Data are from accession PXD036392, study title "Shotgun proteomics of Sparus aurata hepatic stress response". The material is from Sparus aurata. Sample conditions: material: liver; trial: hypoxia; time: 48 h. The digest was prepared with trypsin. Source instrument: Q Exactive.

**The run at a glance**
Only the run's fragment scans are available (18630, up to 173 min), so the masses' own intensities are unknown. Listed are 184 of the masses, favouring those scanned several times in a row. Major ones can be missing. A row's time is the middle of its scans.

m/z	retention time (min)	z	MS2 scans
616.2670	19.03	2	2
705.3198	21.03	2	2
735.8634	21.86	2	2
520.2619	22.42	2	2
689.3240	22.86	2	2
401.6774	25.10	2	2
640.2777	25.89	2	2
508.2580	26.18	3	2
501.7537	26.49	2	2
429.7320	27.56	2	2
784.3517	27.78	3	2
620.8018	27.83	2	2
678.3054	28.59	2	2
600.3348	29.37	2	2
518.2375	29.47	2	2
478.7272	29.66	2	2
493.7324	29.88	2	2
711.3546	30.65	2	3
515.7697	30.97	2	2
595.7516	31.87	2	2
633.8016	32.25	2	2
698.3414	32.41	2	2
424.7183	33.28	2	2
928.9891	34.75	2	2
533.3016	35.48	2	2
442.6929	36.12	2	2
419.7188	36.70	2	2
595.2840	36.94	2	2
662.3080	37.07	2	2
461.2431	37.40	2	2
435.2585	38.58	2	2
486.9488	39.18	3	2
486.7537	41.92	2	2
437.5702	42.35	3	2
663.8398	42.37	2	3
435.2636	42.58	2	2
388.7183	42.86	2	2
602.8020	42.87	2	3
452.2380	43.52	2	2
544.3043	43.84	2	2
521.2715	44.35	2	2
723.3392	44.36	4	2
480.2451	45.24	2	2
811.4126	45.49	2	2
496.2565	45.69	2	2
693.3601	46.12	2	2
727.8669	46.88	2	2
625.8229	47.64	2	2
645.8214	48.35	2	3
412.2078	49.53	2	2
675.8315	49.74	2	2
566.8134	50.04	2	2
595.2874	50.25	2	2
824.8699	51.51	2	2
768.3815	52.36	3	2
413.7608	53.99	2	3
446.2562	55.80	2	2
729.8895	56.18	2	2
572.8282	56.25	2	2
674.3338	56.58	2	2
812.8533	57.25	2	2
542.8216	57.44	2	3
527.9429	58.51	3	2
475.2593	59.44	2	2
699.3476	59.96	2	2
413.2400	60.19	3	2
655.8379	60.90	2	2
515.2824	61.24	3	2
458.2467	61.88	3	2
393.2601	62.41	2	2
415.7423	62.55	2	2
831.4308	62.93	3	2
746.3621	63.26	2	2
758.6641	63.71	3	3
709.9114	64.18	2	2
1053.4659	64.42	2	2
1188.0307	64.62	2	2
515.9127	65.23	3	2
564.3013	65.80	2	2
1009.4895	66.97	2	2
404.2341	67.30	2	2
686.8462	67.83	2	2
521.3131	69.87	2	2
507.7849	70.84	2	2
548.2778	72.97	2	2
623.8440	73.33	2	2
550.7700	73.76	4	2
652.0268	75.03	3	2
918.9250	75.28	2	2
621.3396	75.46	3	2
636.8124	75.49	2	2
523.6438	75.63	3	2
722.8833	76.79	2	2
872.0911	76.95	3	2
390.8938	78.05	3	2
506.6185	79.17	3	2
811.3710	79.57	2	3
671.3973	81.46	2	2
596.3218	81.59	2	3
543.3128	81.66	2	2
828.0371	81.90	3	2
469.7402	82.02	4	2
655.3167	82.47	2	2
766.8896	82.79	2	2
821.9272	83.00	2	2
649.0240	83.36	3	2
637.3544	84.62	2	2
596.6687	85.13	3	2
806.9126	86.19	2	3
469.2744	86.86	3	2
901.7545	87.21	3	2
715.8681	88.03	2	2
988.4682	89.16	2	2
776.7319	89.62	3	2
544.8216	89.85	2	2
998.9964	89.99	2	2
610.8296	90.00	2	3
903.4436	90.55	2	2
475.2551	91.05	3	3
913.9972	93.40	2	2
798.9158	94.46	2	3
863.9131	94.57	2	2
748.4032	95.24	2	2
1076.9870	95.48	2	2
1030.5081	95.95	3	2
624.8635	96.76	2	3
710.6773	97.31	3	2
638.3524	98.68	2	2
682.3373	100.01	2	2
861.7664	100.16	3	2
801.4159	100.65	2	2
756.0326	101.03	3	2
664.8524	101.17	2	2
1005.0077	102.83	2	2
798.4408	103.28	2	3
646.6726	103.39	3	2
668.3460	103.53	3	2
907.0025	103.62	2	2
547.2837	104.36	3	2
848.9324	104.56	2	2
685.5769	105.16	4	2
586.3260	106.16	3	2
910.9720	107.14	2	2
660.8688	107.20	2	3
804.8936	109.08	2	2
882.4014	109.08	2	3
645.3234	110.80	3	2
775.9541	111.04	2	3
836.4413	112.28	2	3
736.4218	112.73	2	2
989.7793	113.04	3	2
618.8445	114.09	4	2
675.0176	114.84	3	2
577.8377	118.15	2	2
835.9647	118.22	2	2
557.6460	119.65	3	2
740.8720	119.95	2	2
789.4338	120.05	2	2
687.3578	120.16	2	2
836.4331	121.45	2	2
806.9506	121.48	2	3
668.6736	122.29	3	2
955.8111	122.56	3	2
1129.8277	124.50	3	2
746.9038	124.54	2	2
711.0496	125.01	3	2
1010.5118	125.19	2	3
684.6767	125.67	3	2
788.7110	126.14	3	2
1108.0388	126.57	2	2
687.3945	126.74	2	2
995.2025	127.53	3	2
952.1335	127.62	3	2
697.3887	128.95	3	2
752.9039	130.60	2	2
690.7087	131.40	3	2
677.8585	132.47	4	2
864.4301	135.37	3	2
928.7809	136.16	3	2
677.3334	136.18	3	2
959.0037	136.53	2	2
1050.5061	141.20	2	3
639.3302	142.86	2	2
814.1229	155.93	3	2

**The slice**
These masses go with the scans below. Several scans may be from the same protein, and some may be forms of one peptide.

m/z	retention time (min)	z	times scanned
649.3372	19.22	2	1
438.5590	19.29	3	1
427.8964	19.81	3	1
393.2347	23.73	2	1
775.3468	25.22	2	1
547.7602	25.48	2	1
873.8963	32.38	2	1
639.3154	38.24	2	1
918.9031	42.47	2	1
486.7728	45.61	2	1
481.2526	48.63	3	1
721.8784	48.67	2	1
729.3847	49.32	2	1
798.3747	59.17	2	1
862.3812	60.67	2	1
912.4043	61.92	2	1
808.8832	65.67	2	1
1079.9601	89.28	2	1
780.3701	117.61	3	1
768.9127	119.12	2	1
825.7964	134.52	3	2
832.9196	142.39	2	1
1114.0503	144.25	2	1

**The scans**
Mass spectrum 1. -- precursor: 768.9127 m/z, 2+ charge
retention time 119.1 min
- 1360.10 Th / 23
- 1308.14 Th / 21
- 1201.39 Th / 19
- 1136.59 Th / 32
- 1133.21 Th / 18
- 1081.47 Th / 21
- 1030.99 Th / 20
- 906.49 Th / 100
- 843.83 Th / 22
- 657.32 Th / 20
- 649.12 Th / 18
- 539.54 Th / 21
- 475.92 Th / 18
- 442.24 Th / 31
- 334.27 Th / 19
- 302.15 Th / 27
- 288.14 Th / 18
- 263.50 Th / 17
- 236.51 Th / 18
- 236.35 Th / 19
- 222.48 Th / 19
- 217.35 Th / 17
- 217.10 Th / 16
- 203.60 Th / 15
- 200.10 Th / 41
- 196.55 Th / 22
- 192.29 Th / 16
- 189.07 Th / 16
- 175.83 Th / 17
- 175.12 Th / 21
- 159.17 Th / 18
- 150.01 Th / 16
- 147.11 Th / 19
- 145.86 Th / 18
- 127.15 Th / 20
Marked peaks:
175.12,y1
906.49,y7
1136.59,y9
189.07,b2
302.15,b3
Top candidate: GMIVMVPTWPLHR
Estimated confidence: probable

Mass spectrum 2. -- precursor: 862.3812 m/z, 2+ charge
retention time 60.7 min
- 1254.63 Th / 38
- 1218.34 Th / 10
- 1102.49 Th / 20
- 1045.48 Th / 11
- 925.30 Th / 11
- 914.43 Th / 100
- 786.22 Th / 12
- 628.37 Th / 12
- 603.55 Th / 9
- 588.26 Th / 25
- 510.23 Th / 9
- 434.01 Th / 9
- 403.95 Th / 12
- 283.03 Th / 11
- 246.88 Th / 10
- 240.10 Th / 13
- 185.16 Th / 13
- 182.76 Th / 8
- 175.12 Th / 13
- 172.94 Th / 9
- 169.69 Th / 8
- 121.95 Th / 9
Marked peaks: no assignments
Top candidate: no reliable match

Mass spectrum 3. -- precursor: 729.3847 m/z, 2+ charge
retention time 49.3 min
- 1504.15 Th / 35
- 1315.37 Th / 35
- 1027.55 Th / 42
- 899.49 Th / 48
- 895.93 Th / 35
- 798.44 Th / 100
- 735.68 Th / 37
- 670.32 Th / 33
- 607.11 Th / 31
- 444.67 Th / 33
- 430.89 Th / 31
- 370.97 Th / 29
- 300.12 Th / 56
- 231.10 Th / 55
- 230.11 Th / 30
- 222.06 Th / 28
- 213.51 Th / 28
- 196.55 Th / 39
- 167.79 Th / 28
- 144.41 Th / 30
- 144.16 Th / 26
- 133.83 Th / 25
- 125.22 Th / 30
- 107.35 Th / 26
Marked peaks:
798.44,y7
899.49,y8
1027.55,y9
231.10,b2
300.12,b3-H2O
Top candidate: TESIQTPAVQEVR
Estimated confidence: probable

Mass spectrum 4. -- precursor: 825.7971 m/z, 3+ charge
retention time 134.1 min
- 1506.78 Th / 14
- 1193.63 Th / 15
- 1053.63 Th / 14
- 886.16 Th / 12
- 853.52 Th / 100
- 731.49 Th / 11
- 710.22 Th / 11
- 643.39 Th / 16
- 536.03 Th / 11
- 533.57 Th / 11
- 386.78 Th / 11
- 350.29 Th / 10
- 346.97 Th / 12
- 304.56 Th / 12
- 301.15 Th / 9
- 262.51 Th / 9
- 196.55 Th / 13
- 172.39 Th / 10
Marked peaks:
643.39,y6
853.52,y8
1053.63,y10
301.15,b4
Top candidate: SGGVIVLVGHGSEMVTVPLINAAVR
Estimated confidence: possible

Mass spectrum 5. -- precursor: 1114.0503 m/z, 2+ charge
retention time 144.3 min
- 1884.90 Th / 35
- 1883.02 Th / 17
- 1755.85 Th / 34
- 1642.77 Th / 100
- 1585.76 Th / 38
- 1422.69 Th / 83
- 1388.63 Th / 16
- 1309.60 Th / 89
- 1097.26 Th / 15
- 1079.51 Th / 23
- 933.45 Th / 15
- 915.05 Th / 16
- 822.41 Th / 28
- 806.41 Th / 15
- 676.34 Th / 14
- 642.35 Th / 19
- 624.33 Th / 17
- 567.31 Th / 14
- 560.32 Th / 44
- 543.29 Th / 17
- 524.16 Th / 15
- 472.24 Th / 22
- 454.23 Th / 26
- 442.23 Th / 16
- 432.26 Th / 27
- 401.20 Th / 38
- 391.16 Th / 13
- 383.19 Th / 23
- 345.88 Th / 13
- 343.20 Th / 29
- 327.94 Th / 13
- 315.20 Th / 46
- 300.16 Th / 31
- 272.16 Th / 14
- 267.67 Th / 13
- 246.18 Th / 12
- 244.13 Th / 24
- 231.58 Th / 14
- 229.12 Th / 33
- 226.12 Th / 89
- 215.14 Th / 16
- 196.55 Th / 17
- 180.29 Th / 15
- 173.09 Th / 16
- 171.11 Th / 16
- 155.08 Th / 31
Marked peaks:
246.18,y2
432.26,y3
560.32,y4
822.41,y6
1079.51,y8
1309.60,y10
1422.69,y11
1585.76,y12
1642.77,y13
1755.85,y14
1884.90,y15
173.09,b2
244.13,b3
343.20,b4
472.24,b5
642.35,b7
543.29,y4-NH3
933.45,y7-NH3
155.08,b2-H2O
226.12,b3-H2O
454.23,b5-H2O
567.31,b6-H2O
624.33,b7-H2O
315.20,a4
171.11,AV internal
215.14,LT internal
229.12,VE internal
272.16,TAV internal
300.16,AVE internal
391.16,QFD internal
401.20,TAVE internal
Top candidate: ATAVELGYLTEEQFDQWVK
Estimated confidence: confident

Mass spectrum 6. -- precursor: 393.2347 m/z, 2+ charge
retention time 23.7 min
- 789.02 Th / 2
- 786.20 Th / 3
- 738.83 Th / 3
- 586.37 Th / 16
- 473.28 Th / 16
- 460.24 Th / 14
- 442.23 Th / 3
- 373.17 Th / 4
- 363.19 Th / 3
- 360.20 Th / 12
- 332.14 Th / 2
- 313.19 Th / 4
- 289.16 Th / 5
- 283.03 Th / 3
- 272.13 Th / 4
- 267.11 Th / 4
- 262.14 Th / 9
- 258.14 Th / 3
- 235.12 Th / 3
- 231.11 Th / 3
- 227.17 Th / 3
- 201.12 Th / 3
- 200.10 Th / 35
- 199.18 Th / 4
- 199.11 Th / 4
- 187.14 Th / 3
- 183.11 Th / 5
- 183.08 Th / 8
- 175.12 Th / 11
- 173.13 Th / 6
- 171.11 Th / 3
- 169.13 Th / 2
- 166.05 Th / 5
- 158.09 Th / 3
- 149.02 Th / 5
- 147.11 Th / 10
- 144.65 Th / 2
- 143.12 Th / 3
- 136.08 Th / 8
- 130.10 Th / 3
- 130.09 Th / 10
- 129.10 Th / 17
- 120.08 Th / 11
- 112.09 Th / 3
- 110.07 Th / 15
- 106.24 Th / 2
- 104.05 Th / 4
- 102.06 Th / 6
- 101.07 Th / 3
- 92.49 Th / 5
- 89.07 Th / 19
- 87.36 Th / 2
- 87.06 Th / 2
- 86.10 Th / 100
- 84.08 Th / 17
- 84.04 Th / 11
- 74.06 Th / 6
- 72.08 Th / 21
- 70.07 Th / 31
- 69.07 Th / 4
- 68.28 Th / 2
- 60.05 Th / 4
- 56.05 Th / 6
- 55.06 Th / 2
Marked peaks:
175.12,y1
289.16,y3
360.20,y4
473.28,y5
586.37,y6
200.10,b2
313.19,b3
158.09,y1-NH3
272.13,y3-NH3
183.08,b2-NH3
84.04,imm. Q-NH3
86.10,imm. L/I
101.07,imm. Q
112.09,imm. R-NH3
Top candidate: AQILAGGR
Estimated confidence: probable

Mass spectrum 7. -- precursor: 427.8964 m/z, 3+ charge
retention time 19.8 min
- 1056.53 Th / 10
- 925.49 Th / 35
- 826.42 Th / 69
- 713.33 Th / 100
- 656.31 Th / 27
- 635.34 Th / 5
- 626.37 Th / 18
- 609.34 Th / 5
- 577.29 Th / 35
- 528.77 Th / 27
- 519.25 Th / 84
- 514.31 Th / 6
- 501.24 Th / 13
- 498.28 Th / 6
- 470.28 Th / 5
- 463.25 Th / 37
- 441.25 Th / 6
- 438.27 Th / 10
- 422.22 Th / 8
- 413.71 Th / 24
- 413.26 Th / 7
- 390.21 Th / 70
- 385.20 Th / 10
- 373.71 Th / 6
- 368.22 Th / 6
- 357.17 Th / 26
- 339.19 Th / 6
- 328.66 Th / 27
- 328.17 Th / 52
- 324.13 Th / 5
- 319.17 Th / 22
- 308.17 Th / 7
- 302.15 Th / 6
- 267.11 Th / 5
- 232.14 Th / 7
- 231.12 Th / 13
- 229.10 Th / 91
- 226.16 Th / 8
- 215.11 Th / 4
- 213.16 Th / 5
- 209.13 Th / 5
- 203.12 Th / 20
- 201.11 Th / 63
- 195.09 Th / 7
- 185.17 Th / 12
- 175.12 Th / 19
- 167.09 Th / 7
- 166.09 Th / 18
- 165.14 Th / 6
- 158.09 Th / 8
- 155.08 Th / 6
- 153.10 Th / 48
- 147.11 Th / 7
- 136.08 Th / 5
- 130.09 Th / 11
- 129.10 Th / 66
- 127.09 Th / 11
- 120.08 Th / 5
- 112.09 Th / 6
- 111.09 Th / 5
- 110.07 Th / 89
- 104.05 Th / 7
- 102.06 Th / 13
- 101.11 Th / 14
Marked peaks:
175.12,y1
232.14,y2
319.17,y3
390.21,y4
519.25,y5
656.31,y6
328.66,y6++
713.33,y7
357.17,y7++
826.42,y8
413.71,y8++
925.49,y9
463.25,y9++
1056.53,y10
528.77,y10++
577.29,y11++
385.20,y11+++
226.16,b2
626.37,b6
158.09,y1-NH3
215.11,y2-NH3
302.15,y3-NH3
501.24,y5-H2O
209.13,b2-NH3
339.19,b3-H2O
609.34,b6-NH3
373.71,b7-NH3++
101.11,a1
422.22,precursor-NH3+++
167.09,GH-CO internal
185.17,VL-CO internal
195.09,GH internal
201.11,PM-CO internal
203.12,MV-CO internal
213.16,VL internal
229.10,PM internal
231.12,MV internal
267.11,HE internal
308.17,LGH internal
324.13,GHE internal
328.17,PMV internal
441.25,PMVL internal
498.28,PMVLG internal
635.34,PMVLGH internal
102.06,imm. E
104.05,imm. M
110.07,imm. H
112.09,imm. R-NH3
Top candidate: KPMVLGHEASGR
Estimated confidence: confident

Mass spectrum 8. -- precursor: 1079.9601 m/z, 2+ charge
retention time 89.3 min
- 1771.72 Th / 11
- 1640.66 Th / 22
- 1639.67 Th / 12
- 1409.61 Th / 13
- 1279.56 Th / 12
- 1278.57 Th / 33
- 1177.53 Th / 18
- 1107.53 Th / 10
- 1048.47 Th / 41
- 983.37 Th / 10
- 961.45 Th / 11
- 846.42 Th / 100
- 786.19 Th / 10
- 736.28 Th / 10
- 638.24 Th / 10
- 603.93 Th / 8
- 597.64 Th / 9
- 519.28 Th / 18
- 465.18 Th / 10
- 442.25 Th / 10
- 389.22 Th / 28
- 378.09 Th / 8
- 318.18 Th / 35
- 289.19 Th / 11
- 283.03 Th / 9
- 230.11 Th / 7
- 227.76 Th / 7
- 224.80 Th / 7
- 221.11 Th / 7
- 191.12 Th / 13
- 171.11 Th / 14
Marked peaks:
289.19,y3
519.28,y5
846.42,y8
961.45,y9
1048.47,y10
1177.53,y11
1278.57,y12
1409.61,y13
1639.67,y15
171.11,b2
318.18,b3
389.22,b4
1640.66,b15
465.18,FAMD internal
Top candidate: AVFAMDDMTESDPTETEAAK
Estimated confidence: confident

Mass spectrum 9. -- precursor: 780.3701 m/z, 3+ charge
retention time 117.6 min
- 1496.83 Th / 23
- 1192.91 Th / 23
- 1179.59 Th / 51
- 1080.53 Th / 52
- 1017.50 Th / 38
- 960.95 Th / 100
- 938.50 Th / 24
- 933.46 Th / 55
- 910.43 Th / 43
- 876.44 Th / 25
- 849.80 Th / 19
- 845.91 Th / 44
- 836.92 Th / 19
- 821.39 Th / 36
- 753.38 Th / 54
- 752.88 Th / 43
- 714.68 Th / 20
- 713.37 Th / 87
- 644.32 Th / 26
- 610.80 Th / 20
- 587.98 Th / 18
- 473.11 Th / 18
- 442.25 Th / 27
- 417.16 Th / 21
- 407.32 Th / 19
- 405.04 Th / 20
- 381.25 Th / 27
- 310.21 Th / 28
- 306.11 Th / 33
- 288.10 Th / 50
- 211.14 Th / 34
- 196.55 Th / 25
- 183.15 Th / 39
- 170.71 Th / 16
Marked peaks:
752.88,y11++
845.91,y13++
910.43,y14++
960.95,y15++
1017.50,y16++
306.11,b3
442.25,y3-H2O
821.39,y6-NH3
288.10,b3-H2O
417.16,TEAD internal
753.38,y11++ isotope
Top candidate: SSMLTEADLQYYVSQYRER
Estimated confidence: probable

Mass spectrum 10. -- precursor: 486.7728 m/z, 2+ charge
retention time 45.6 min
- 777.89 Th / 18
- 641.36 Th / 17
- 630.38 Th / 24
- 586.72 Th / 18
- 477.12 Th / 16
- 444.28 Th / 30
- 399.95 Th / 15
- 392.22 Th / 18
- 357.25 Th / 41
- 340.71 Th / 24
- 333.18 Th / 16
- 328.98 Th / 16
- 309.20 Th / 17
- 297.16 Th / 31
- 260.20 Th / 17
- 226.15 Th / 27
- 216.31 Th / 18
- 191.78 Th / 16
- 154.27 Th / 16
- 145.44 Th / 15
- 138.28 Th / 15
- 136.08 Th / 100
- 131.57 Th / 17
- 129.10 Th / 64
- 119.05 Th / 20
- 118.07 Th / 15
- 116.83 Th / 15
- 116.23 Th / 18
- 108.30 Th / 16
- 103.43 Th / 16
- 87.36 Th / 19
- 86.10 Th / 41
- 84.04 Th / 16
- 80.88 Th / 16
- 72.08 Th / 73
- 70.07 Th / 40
Marked peaks:
260.20,y2
357.25,y3
444.28,y4
630.38,y6
70.07,imm. P
72.08,imm. V
84.04,imm. E-H2O
86.10,imm. L/I
Top candidate: EGGVSVSPKL
Estimated confidence: probable

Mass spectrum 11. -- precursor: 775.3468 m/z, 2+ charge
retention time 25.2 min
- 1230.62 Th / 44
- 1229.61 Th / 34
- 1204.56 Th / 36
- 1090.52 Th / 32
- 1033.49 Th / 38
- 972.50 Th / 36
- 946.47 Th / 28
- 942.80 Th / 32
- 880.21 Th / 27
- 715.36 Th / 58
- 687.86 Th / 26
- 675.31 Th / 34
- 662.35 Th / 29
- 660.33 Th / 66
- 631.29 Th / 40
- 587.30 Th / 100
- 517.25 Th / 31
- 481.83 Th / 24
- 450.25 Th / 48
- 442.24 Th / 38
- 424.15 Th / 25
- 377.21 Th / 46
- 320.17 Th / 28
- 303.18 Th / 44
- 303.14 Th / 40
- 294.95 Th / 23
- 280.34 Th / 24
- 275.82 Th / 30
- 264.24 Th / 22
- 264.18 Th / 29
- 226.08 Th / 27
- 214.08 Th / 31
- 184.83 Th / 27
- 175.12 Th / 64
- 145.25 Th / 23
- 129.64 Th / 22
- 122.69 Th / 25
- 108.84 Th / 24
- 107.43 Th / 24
Marked peaks:
175.12,y1
303.18,y2
450.25,y3
587.30,y4
715.36,y5
1033.49,y9
517.25,y9++
1090.52,y10
1204.56,y12
631.29,y13++
Top candidate: GGSSGGGGGGGFQHFQR
Estimated confidence: confident

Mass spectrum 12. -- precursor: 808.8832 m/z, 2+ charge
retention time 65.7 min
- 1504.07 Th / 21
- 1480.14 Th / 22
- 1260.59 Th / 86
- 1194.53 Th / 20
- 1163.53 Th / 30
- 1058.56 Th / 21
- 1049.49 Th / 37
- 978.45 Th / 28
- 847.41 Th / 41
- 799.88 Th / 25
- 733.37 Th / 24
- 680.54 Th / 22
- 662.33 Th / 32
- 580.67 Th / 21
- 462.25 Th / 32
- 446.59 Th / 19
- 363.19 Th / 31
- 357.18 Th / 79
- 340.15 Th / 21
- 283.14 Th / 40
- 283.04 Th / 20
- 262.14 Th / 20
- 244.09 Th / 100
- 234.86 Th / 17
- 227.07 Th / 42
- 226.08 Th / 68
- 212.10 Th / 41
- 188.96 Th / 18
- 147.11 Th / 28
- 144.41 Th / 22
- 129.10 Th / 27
Marked peaks:
147.11,y1
262.14,y2
363.19,y3
462.25,y4
662.33,y6
733.37,y7
847.41,y8
978.45,y9
1049.49,y10
1163.53,y11
1260.59,y12
244.09,b2
357.18,b3
129.10,y1-H2O
226.08,b2-H2O
227.07,b2-NH3
340.15,b3-NH3
799.88,precursor-H2O++
212.10,PN internal
283.14,PNA internal
Top candidate: QDLPNAMNAAEVTDK
Estimated confidence: confident

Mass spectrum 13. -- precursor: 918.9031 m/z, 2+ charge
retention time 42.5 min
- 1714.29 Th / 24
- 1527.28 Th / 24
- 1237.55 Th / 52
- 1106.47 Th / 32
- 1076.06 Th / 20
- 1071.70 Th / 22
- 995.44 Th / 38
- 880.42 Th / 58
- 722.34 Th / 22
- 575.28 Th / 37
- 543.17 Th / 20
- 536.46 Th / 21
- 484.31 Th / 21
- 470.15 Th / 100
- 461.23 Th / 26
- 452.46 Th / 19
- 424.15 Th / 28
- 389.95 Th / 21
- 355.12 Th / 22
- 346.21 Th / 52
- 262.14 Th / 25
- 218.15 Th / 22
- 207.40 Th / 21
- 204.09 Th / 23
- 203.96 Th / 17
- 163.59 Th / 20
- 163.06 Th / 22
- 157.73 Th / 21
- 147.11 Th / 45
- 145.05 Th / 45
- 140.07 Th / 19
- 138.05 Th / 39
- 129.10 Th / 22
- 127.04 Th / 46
Marked peaks:
147.11,y1
218.15,y2
346.21,y4
461.23,y5
575.28,y6
722.34,y7
880.42,y9
995.44,y10
1237.55,y12
129.10,y1-H2O
1106.47,y11-NH3
355.12,b3-NH3
470.15,b4-NH3
Top candidate: QENDLNQDSAFNDGAAK
Estimated confidence: confident

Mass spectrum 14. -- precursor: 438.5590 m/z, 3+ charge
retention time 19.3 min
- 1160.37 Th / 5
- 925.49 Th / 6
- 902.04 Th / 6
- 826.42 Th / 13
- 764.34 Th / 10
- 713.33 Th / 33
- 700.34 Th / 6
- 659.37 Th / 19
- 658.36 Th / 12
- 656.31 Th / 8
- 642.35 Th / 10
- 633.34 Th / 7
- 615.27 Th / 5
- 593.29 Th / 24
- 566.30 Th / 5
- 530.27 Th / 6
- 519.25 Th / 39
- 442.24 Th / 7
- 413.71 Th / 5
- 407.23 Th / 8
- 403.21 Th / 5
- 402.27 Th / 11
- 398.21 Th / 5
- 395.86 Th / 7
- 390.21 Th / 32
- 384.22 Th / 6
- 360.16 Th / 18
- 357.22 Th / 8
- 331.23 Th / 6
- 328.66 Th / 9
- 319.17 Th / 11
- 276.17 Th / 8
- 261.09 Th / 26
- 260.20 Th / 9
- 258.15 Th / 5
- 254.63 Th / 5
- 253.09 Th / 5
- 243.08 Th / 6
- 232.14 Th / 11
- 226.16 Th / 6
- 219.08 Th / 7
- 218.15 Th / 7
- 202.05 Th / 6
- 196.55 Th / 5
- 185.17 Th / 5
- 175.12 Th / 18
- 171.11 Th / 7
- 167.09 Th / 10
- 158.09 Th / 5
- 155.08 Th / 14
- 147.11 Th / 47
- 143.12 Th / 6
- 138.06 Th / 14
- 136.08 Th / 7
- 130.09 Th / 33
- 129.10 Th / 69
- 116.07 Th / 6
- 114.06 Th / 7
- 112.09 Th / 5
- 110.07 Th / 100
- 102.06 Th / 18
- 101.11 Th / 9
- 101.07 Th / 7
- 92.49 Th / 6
Against scan 7, this peptide measures about 31.99 Da heavier. Recurring here: scan 7's y4, y5, y6, y6++, y7, y8, y8++ and y9. Moved by the same mass, divided by the ion's charge: that scan's b6 to 658.36, y11++ to 593.29, y11+++ to 395.86.
Marked peaks:
175.12,y1
232.14,y2
319.17,y3
390.21,y4
519.25,y5
656.31,y6
328.66,y6++
713.33,y7
826.42,y8
413.71,y8++
925.49,y9
593.29,y11++
395.86,y11+++
226.16,b2
658.36,b6
398.21,b7++
158.09,y1-NH3
101.11,a1
143.12,LG-CO internal
171.11,LG internal
261.09,PM(diox) internal
360.16,PM(diox)V internal
530.27,PM(diox)VLG internal
102.06,imm. E
110.07,imm. H
112.09,imm. R-NH3
Top candidate: KPM(diox)VLGHEASGR
Estimated confidence: probable

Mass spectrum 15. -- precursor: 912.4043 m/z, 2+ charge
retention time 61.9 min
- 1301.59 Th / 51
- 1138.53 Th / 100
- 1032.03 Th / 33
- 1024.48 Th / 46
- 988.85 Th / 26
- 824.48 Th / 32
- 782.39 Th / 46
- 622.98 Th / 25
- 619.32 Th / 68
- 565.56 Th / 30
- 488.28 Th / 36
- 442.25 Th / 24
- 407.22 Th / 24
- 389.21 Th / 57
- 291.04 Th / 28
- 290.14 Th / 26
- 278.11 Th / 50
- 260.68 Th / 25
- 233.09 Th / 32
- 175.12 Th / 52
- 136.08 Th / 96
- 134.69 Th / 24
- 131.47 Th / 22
Marked peaks:
175.12,y1
290.14,y2
389.21,y3
488.28,y4
619.32,y5
782.39,y6
1024.48,y8
1138.53,y9
1301.59,y10
278.11,b2
136.08,imm. Y
Top candidate: YNSGTYNNQYMVVDR
Estimated confidence: confident

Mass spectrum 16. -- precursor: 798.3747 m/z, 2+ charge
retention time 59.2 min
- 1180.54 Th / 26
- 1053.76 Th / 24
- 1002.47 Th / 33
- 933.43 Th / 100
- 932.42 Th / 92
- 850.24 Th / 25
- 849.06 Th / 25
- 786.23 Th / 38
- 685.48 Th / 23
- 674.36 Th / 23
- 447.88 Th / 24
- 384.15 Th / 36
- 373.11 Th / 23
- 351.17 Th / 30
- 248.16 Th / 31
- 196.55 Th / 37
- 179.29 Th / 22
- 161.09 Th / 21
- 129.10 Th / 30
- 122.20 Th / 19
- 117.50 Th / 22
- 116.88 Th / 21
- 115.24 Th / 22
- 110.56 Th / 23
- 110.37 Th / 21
Marked peaks:
248.16,y2
1002.47,y8
384.15,b4
129.10,y1-H2O
Top candidate: (pyro)-QSQGPLSEHTNWTK
Estimated confidence: possible

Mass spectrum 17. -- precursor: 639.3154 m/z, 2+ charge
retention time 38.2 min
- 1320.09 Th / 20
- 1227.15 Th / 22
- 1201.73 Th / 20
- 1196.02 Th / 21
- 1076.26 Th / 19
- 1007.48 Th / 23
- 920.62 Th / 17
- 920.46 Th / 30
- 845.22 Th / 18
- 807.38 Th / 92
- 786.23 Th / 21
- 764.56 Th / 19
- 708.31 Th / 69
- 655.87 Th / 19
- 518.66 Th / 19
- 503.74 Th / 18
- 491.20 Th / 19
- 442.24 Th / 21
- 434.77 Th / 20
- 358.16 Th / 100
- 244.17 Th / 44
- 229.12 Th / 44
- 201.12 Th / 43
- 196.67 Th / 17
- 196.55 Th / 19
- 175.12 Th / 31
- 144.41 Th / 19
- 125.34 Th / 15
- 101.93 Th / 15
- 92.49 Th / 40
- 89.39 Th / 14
Marked peaks:
175.12,y1
708.31,y6
807.38,y7
920.46,y8
229.12,b2
358.16,b3
201.12,a2
Top candidate: IDEIVTSSEER
Estimated confidence: confident

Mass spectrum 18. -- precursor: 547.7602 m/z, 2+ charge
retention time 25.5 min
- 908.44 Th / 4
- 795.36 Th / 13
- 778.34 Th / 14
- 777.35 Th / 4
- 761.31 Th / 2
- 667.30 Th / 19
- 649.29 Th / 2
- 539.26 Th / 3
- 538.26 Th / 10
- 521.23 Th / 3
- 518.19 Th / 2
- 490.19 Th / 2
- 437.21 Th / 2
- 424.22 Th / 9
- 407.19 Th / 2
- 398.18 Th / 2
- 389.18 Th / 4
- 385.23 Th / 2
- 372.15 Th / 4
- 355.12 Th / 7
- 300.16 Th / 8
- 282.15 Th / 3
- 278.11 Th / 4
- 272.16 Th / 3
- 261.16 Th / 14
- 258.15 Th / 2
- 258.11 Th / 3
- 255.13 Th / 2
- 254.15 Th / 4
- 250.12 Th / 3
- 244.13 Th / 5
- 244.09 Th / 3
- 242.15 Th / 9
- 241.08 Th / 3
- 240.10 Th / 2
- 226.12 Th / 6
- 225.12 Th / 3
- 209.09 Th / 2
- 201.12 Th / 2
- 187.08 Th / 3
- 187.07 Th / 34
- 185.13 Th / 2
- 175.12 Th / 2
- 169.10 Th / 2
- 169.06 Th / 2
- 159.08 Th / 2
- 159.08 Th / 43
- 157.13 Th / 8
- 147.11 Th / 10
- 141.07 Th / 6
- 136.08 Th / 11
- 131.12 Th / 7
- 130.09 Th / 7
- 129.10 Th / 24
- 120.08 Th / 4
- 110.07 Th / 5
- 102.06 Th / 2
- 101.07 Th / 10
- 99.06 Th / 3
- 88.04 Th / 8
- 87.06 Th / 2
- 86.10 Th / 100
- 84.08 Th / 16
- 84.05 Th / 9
Marked peaks:
147.11,y1
261.16,y2
424.22,y3
538.26,y4
667.30,y5
795.36,y6
398.18,y6++
908.44,y7
187.07,b2
300.16,b3
129.10,y1-H2O
130.09,y1-NH3
244.13,y2-NH3
407.19,y3-NH3
521.23,y4-NH3
649.29,y5-H2O
777.35,y6-H2O
778.34,y6-NH3
389.18,y6-H2O++
169.06,b2-H2O
282.15,b3-H2O
88.04,a1
159.08,a2
272.16,a3
157.13,AL-CO internal
185.13,AL internal
240.10,QE-H2O internal
242.15,LQ internal
244.09,EN internal
250.12,NY-CO internal
258.11,QE internal
278.11,NY internal
372.15,QEN internal
84.05,imm. E-H2O
84.08,imm. K-NH3
86.10,imm. L/I
87.06,imm. N
101.07,imm. Q
102.06,imm. E
136.08,imm. Y
Top candidate: DALQENYNK
Estimated confidence: confident

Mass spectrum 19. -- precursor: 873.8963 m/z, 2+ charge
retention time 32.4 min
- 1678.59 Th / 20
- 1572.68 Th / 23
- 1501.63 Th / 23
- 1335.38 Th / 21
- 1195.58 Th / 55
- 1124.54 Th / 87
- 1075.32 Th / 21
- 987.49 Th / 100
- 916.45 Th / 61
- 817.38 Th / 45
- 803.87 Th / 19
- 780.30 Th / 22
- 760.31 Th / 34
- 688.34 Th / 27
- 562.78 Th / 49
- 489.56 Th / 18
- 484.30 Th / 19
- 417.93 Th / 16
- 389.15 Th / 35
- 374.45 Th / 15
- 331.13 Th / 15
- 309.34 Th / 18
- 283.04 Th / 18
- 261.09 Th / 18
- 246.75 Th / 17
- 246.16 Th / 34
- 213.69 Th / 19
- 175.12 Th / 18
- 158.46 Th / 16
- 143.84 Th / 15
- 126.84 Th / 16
Marked peaks:
175.12,y1
246.16,y2
688.34,y6
817.38,y7
916.45,y8
987.49,y9
1124.54,y10
562.78,y10++
1195.58,y11
261.09,b2
389.15,b3
760.31,b6
1501.63,b13
1572.68,b14
Top candidate: MEQYAHAVENAQEAR
Estimated confidence: confident

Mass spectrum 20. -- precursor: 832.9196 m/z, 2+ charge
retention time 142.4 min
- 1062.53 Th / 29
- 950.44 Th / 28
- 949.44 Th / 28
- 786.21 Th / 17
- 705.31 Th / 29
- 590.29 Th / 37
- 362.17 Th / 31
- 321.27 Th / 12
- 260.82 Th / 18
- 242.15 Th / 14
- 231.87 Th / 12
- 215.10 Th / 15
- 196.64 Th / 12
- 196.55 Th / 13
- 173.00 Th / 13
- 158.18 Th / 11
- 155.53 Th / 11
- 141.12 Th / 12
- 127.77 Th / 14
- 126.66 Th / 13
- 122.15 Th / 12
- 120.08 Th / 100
Marked peaks:
590.29,y5
705.31,y6
949.44,y8
1062.53,y9
215.10,b2
362.17,b3
242.15,LQ internal
120.08,imm. F
950.44,y8 isotope
Top candidate: VDFLQLMIDSQNNK
Estimated confidence: probable

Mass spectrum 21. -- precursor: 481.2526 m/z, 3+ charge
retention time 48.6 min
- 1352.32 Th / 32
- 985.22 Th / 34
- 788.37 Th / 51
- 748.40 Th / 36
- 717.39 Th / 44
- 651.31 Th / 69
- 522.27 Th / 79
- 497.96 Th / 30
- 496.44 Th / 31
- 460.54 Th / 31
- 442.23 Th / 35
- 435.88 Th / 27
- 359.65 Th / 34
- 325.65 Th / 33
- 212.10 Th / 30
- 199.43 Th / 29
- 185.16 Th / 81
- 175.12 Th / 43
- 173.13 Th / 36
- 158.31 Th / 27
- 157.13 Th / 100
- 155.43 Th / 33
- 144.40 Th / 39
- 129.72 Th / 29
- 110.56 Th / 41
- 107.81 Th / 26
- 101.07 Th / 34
Marked peaks:
175.12,y1
522.27,y4
651.31,y5
788.37,y6
442.23,b4
157.13,a2
101.07,imm. Q
Top candidate: AIQEVLHEPSYR
Estimated confidence: probable

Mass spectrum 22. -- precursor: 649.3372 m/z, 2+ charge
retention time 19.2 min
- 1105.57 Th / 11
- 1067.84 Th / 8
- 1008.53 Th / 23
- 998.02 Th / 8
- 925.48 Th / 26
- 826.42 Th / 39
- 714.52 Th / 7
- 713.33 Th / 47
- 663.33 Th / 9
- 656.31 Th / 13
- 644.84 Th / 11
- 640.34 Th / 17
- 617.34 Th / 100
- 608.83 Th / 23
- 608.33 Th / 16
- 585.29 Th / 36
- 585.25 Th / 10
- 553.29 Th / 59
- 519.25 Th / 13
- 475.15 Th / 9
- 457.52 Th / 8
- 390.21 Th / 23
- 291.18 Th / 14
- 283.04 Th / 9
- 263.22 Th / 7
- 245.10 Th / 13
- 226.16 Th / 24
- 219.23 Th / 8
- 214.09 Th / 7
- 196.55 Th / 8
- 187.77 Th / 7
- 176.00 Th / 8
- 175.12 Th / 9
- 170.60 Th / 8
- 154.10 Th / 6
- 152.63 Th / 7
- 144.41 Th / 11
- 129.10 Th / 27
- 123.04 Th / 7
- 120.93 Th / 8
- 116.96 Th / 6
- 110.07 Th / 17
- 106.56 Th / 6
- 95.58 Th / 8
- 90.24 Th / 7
Compared with scan 7, the neutral mass is about 15.99 Da heavier. Shared peaks include scan 7's b2, y1, y4, y5, y6, y7, y8 and y9. Moved by the same mass, divided by the ion's charge: that scan's y11++ to 585.29.
Marked peaks:
175.12,y1
390.21,y4
519.25,y5
656.31,y6
713.33,y7
826.42,y8
925.48,y9
585.29,y11++
226.16,b2
1008.53,y10-CH4SO
553.29,y11-CH4SO++
617.34,precursor-CH4SO++
640.34,precursor-H2O++
110.07,imm. H
Top candidate: KPM(ox)VLGHEASGR
Estimated confidence: confident

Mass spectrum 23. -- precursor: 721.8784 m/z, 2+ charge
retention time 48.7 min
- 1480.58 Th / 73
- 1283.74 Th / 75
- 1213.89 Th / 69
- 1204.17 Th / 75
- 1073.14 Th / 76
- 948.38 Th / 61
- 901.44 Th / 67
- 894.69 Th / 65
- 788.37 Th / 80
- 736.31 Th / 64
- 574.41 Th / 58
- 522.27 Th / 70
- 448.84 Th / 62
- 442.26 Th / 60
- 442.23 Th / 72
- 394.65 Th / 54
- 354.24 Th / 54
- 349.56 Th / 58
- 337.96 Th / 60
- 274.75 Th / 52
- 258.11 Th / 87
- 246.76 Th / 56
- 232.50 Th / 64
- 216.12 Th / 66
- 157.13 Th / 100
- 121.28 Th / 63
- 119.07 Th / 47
Marked peaks:
522.27,y4
788.37,y6
901.44,y7
442.23,b4
157.13,a2
Top candidate: AIQEVLHEPSYR as its M+1 isotope
Estimated confidence: likely

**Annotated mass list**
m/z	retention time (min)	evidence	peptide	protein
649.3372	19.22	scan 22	KPM(ox)VLGHEASGR	SORD
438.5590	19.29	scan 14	KPM(diox)VLGHEASGR	SORD
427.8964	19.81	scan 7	KPMVLGHEASGR	SORD
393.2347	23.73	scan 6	AQILAGGR	SUCLG2
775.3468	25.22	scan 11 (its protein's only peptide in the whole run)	GGSSGGGGGGGFQHFQR	PURB (rests on one peptide)
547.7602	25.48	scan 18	DALQENYNK	AGPAT3
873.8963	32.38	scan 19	MEQYAHAVENAQEAR	lsp1a
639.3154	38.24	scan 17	IDEIVTSSEER	Ig-like domain-containing protein (A0A671USN8)
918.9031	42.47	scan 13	QENDLNQDSAFNDGAAK	stbd1
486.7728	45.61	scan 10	EGGVSVSPKL	Epoxide hydrolase 2, cytoplasmic (A0A671Z0Y3)
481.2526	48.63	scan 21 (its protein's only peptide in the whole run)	AIQEVLHEPSYR	Uncharacterized protein (A0A671VL44) (rests on one peptide)
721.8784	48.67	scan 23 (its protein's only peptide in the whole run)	AIQEVLHEPSYR as its M+1 isotope (uncertain)	Uncharacterized protein (A0A671VL44), if the peptide is right (rests on one peptide)
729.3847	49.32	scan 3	TESIQTPAVQEVR	MAN2B1
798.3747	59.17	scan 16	(pyro)-QSQGPLSEHTNWTK (uncertain)	stbd1, if the peptide is right
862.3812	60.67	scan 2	unknown	-
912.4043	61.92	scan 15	YNSGTYNNQYMVVDR	PLBD1
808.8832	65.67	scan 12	QDLPNAMNAAEVTDK	a variant or close relative of arf2a
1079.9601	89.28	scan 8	AVFAMDDMTESDPTETEAAK	SUCLG2
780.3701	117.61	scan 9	SSMLTEADLQYYVSQYRER	Epoxide hydrolase 2, cytoplasmic (A0A671Z0Y3)
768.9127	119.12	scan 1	GMIVMVPTWPLHR	Cytochrome P450 3A (A0A671TVE8)
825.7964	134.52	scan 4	SGGVIVLVGHGSEMVTVPLINAAVR (uncertain)	SORD, if the peptide is right
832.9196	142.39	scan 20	VDFLQLMIDSQNNK	Cytochrome P450 3A (A0A671TVE8)
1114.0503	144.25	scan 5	ATAVELGYLTEEQFDQWVK	Fumarate hydratase, mitochondrial (A0A671VNF3)

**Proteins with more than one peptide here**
- Scans 1 and 20: 2 peptides of Cytochrome P450 3A (LOC115579252, A0A671TVE8). These scans cover residues 269-282 and 394-406 of its 512 residues.
- Scans 6 and 8: 2 peptides of Succinate--CoA ligase [GDP-forming] subunit beta, mitochondrial (SUCLG2, A0A671V0Y0). These scans cover residues 106-113 and 294-313 of its 453 residues.
- Scans 9 and 10: 2 peptides of Epoxide hydrolase 2, cytoplasmic (LOC115577027, A0A671Z0Y3). These scans cover residues 442-460 and 552-561 of its 561 residues.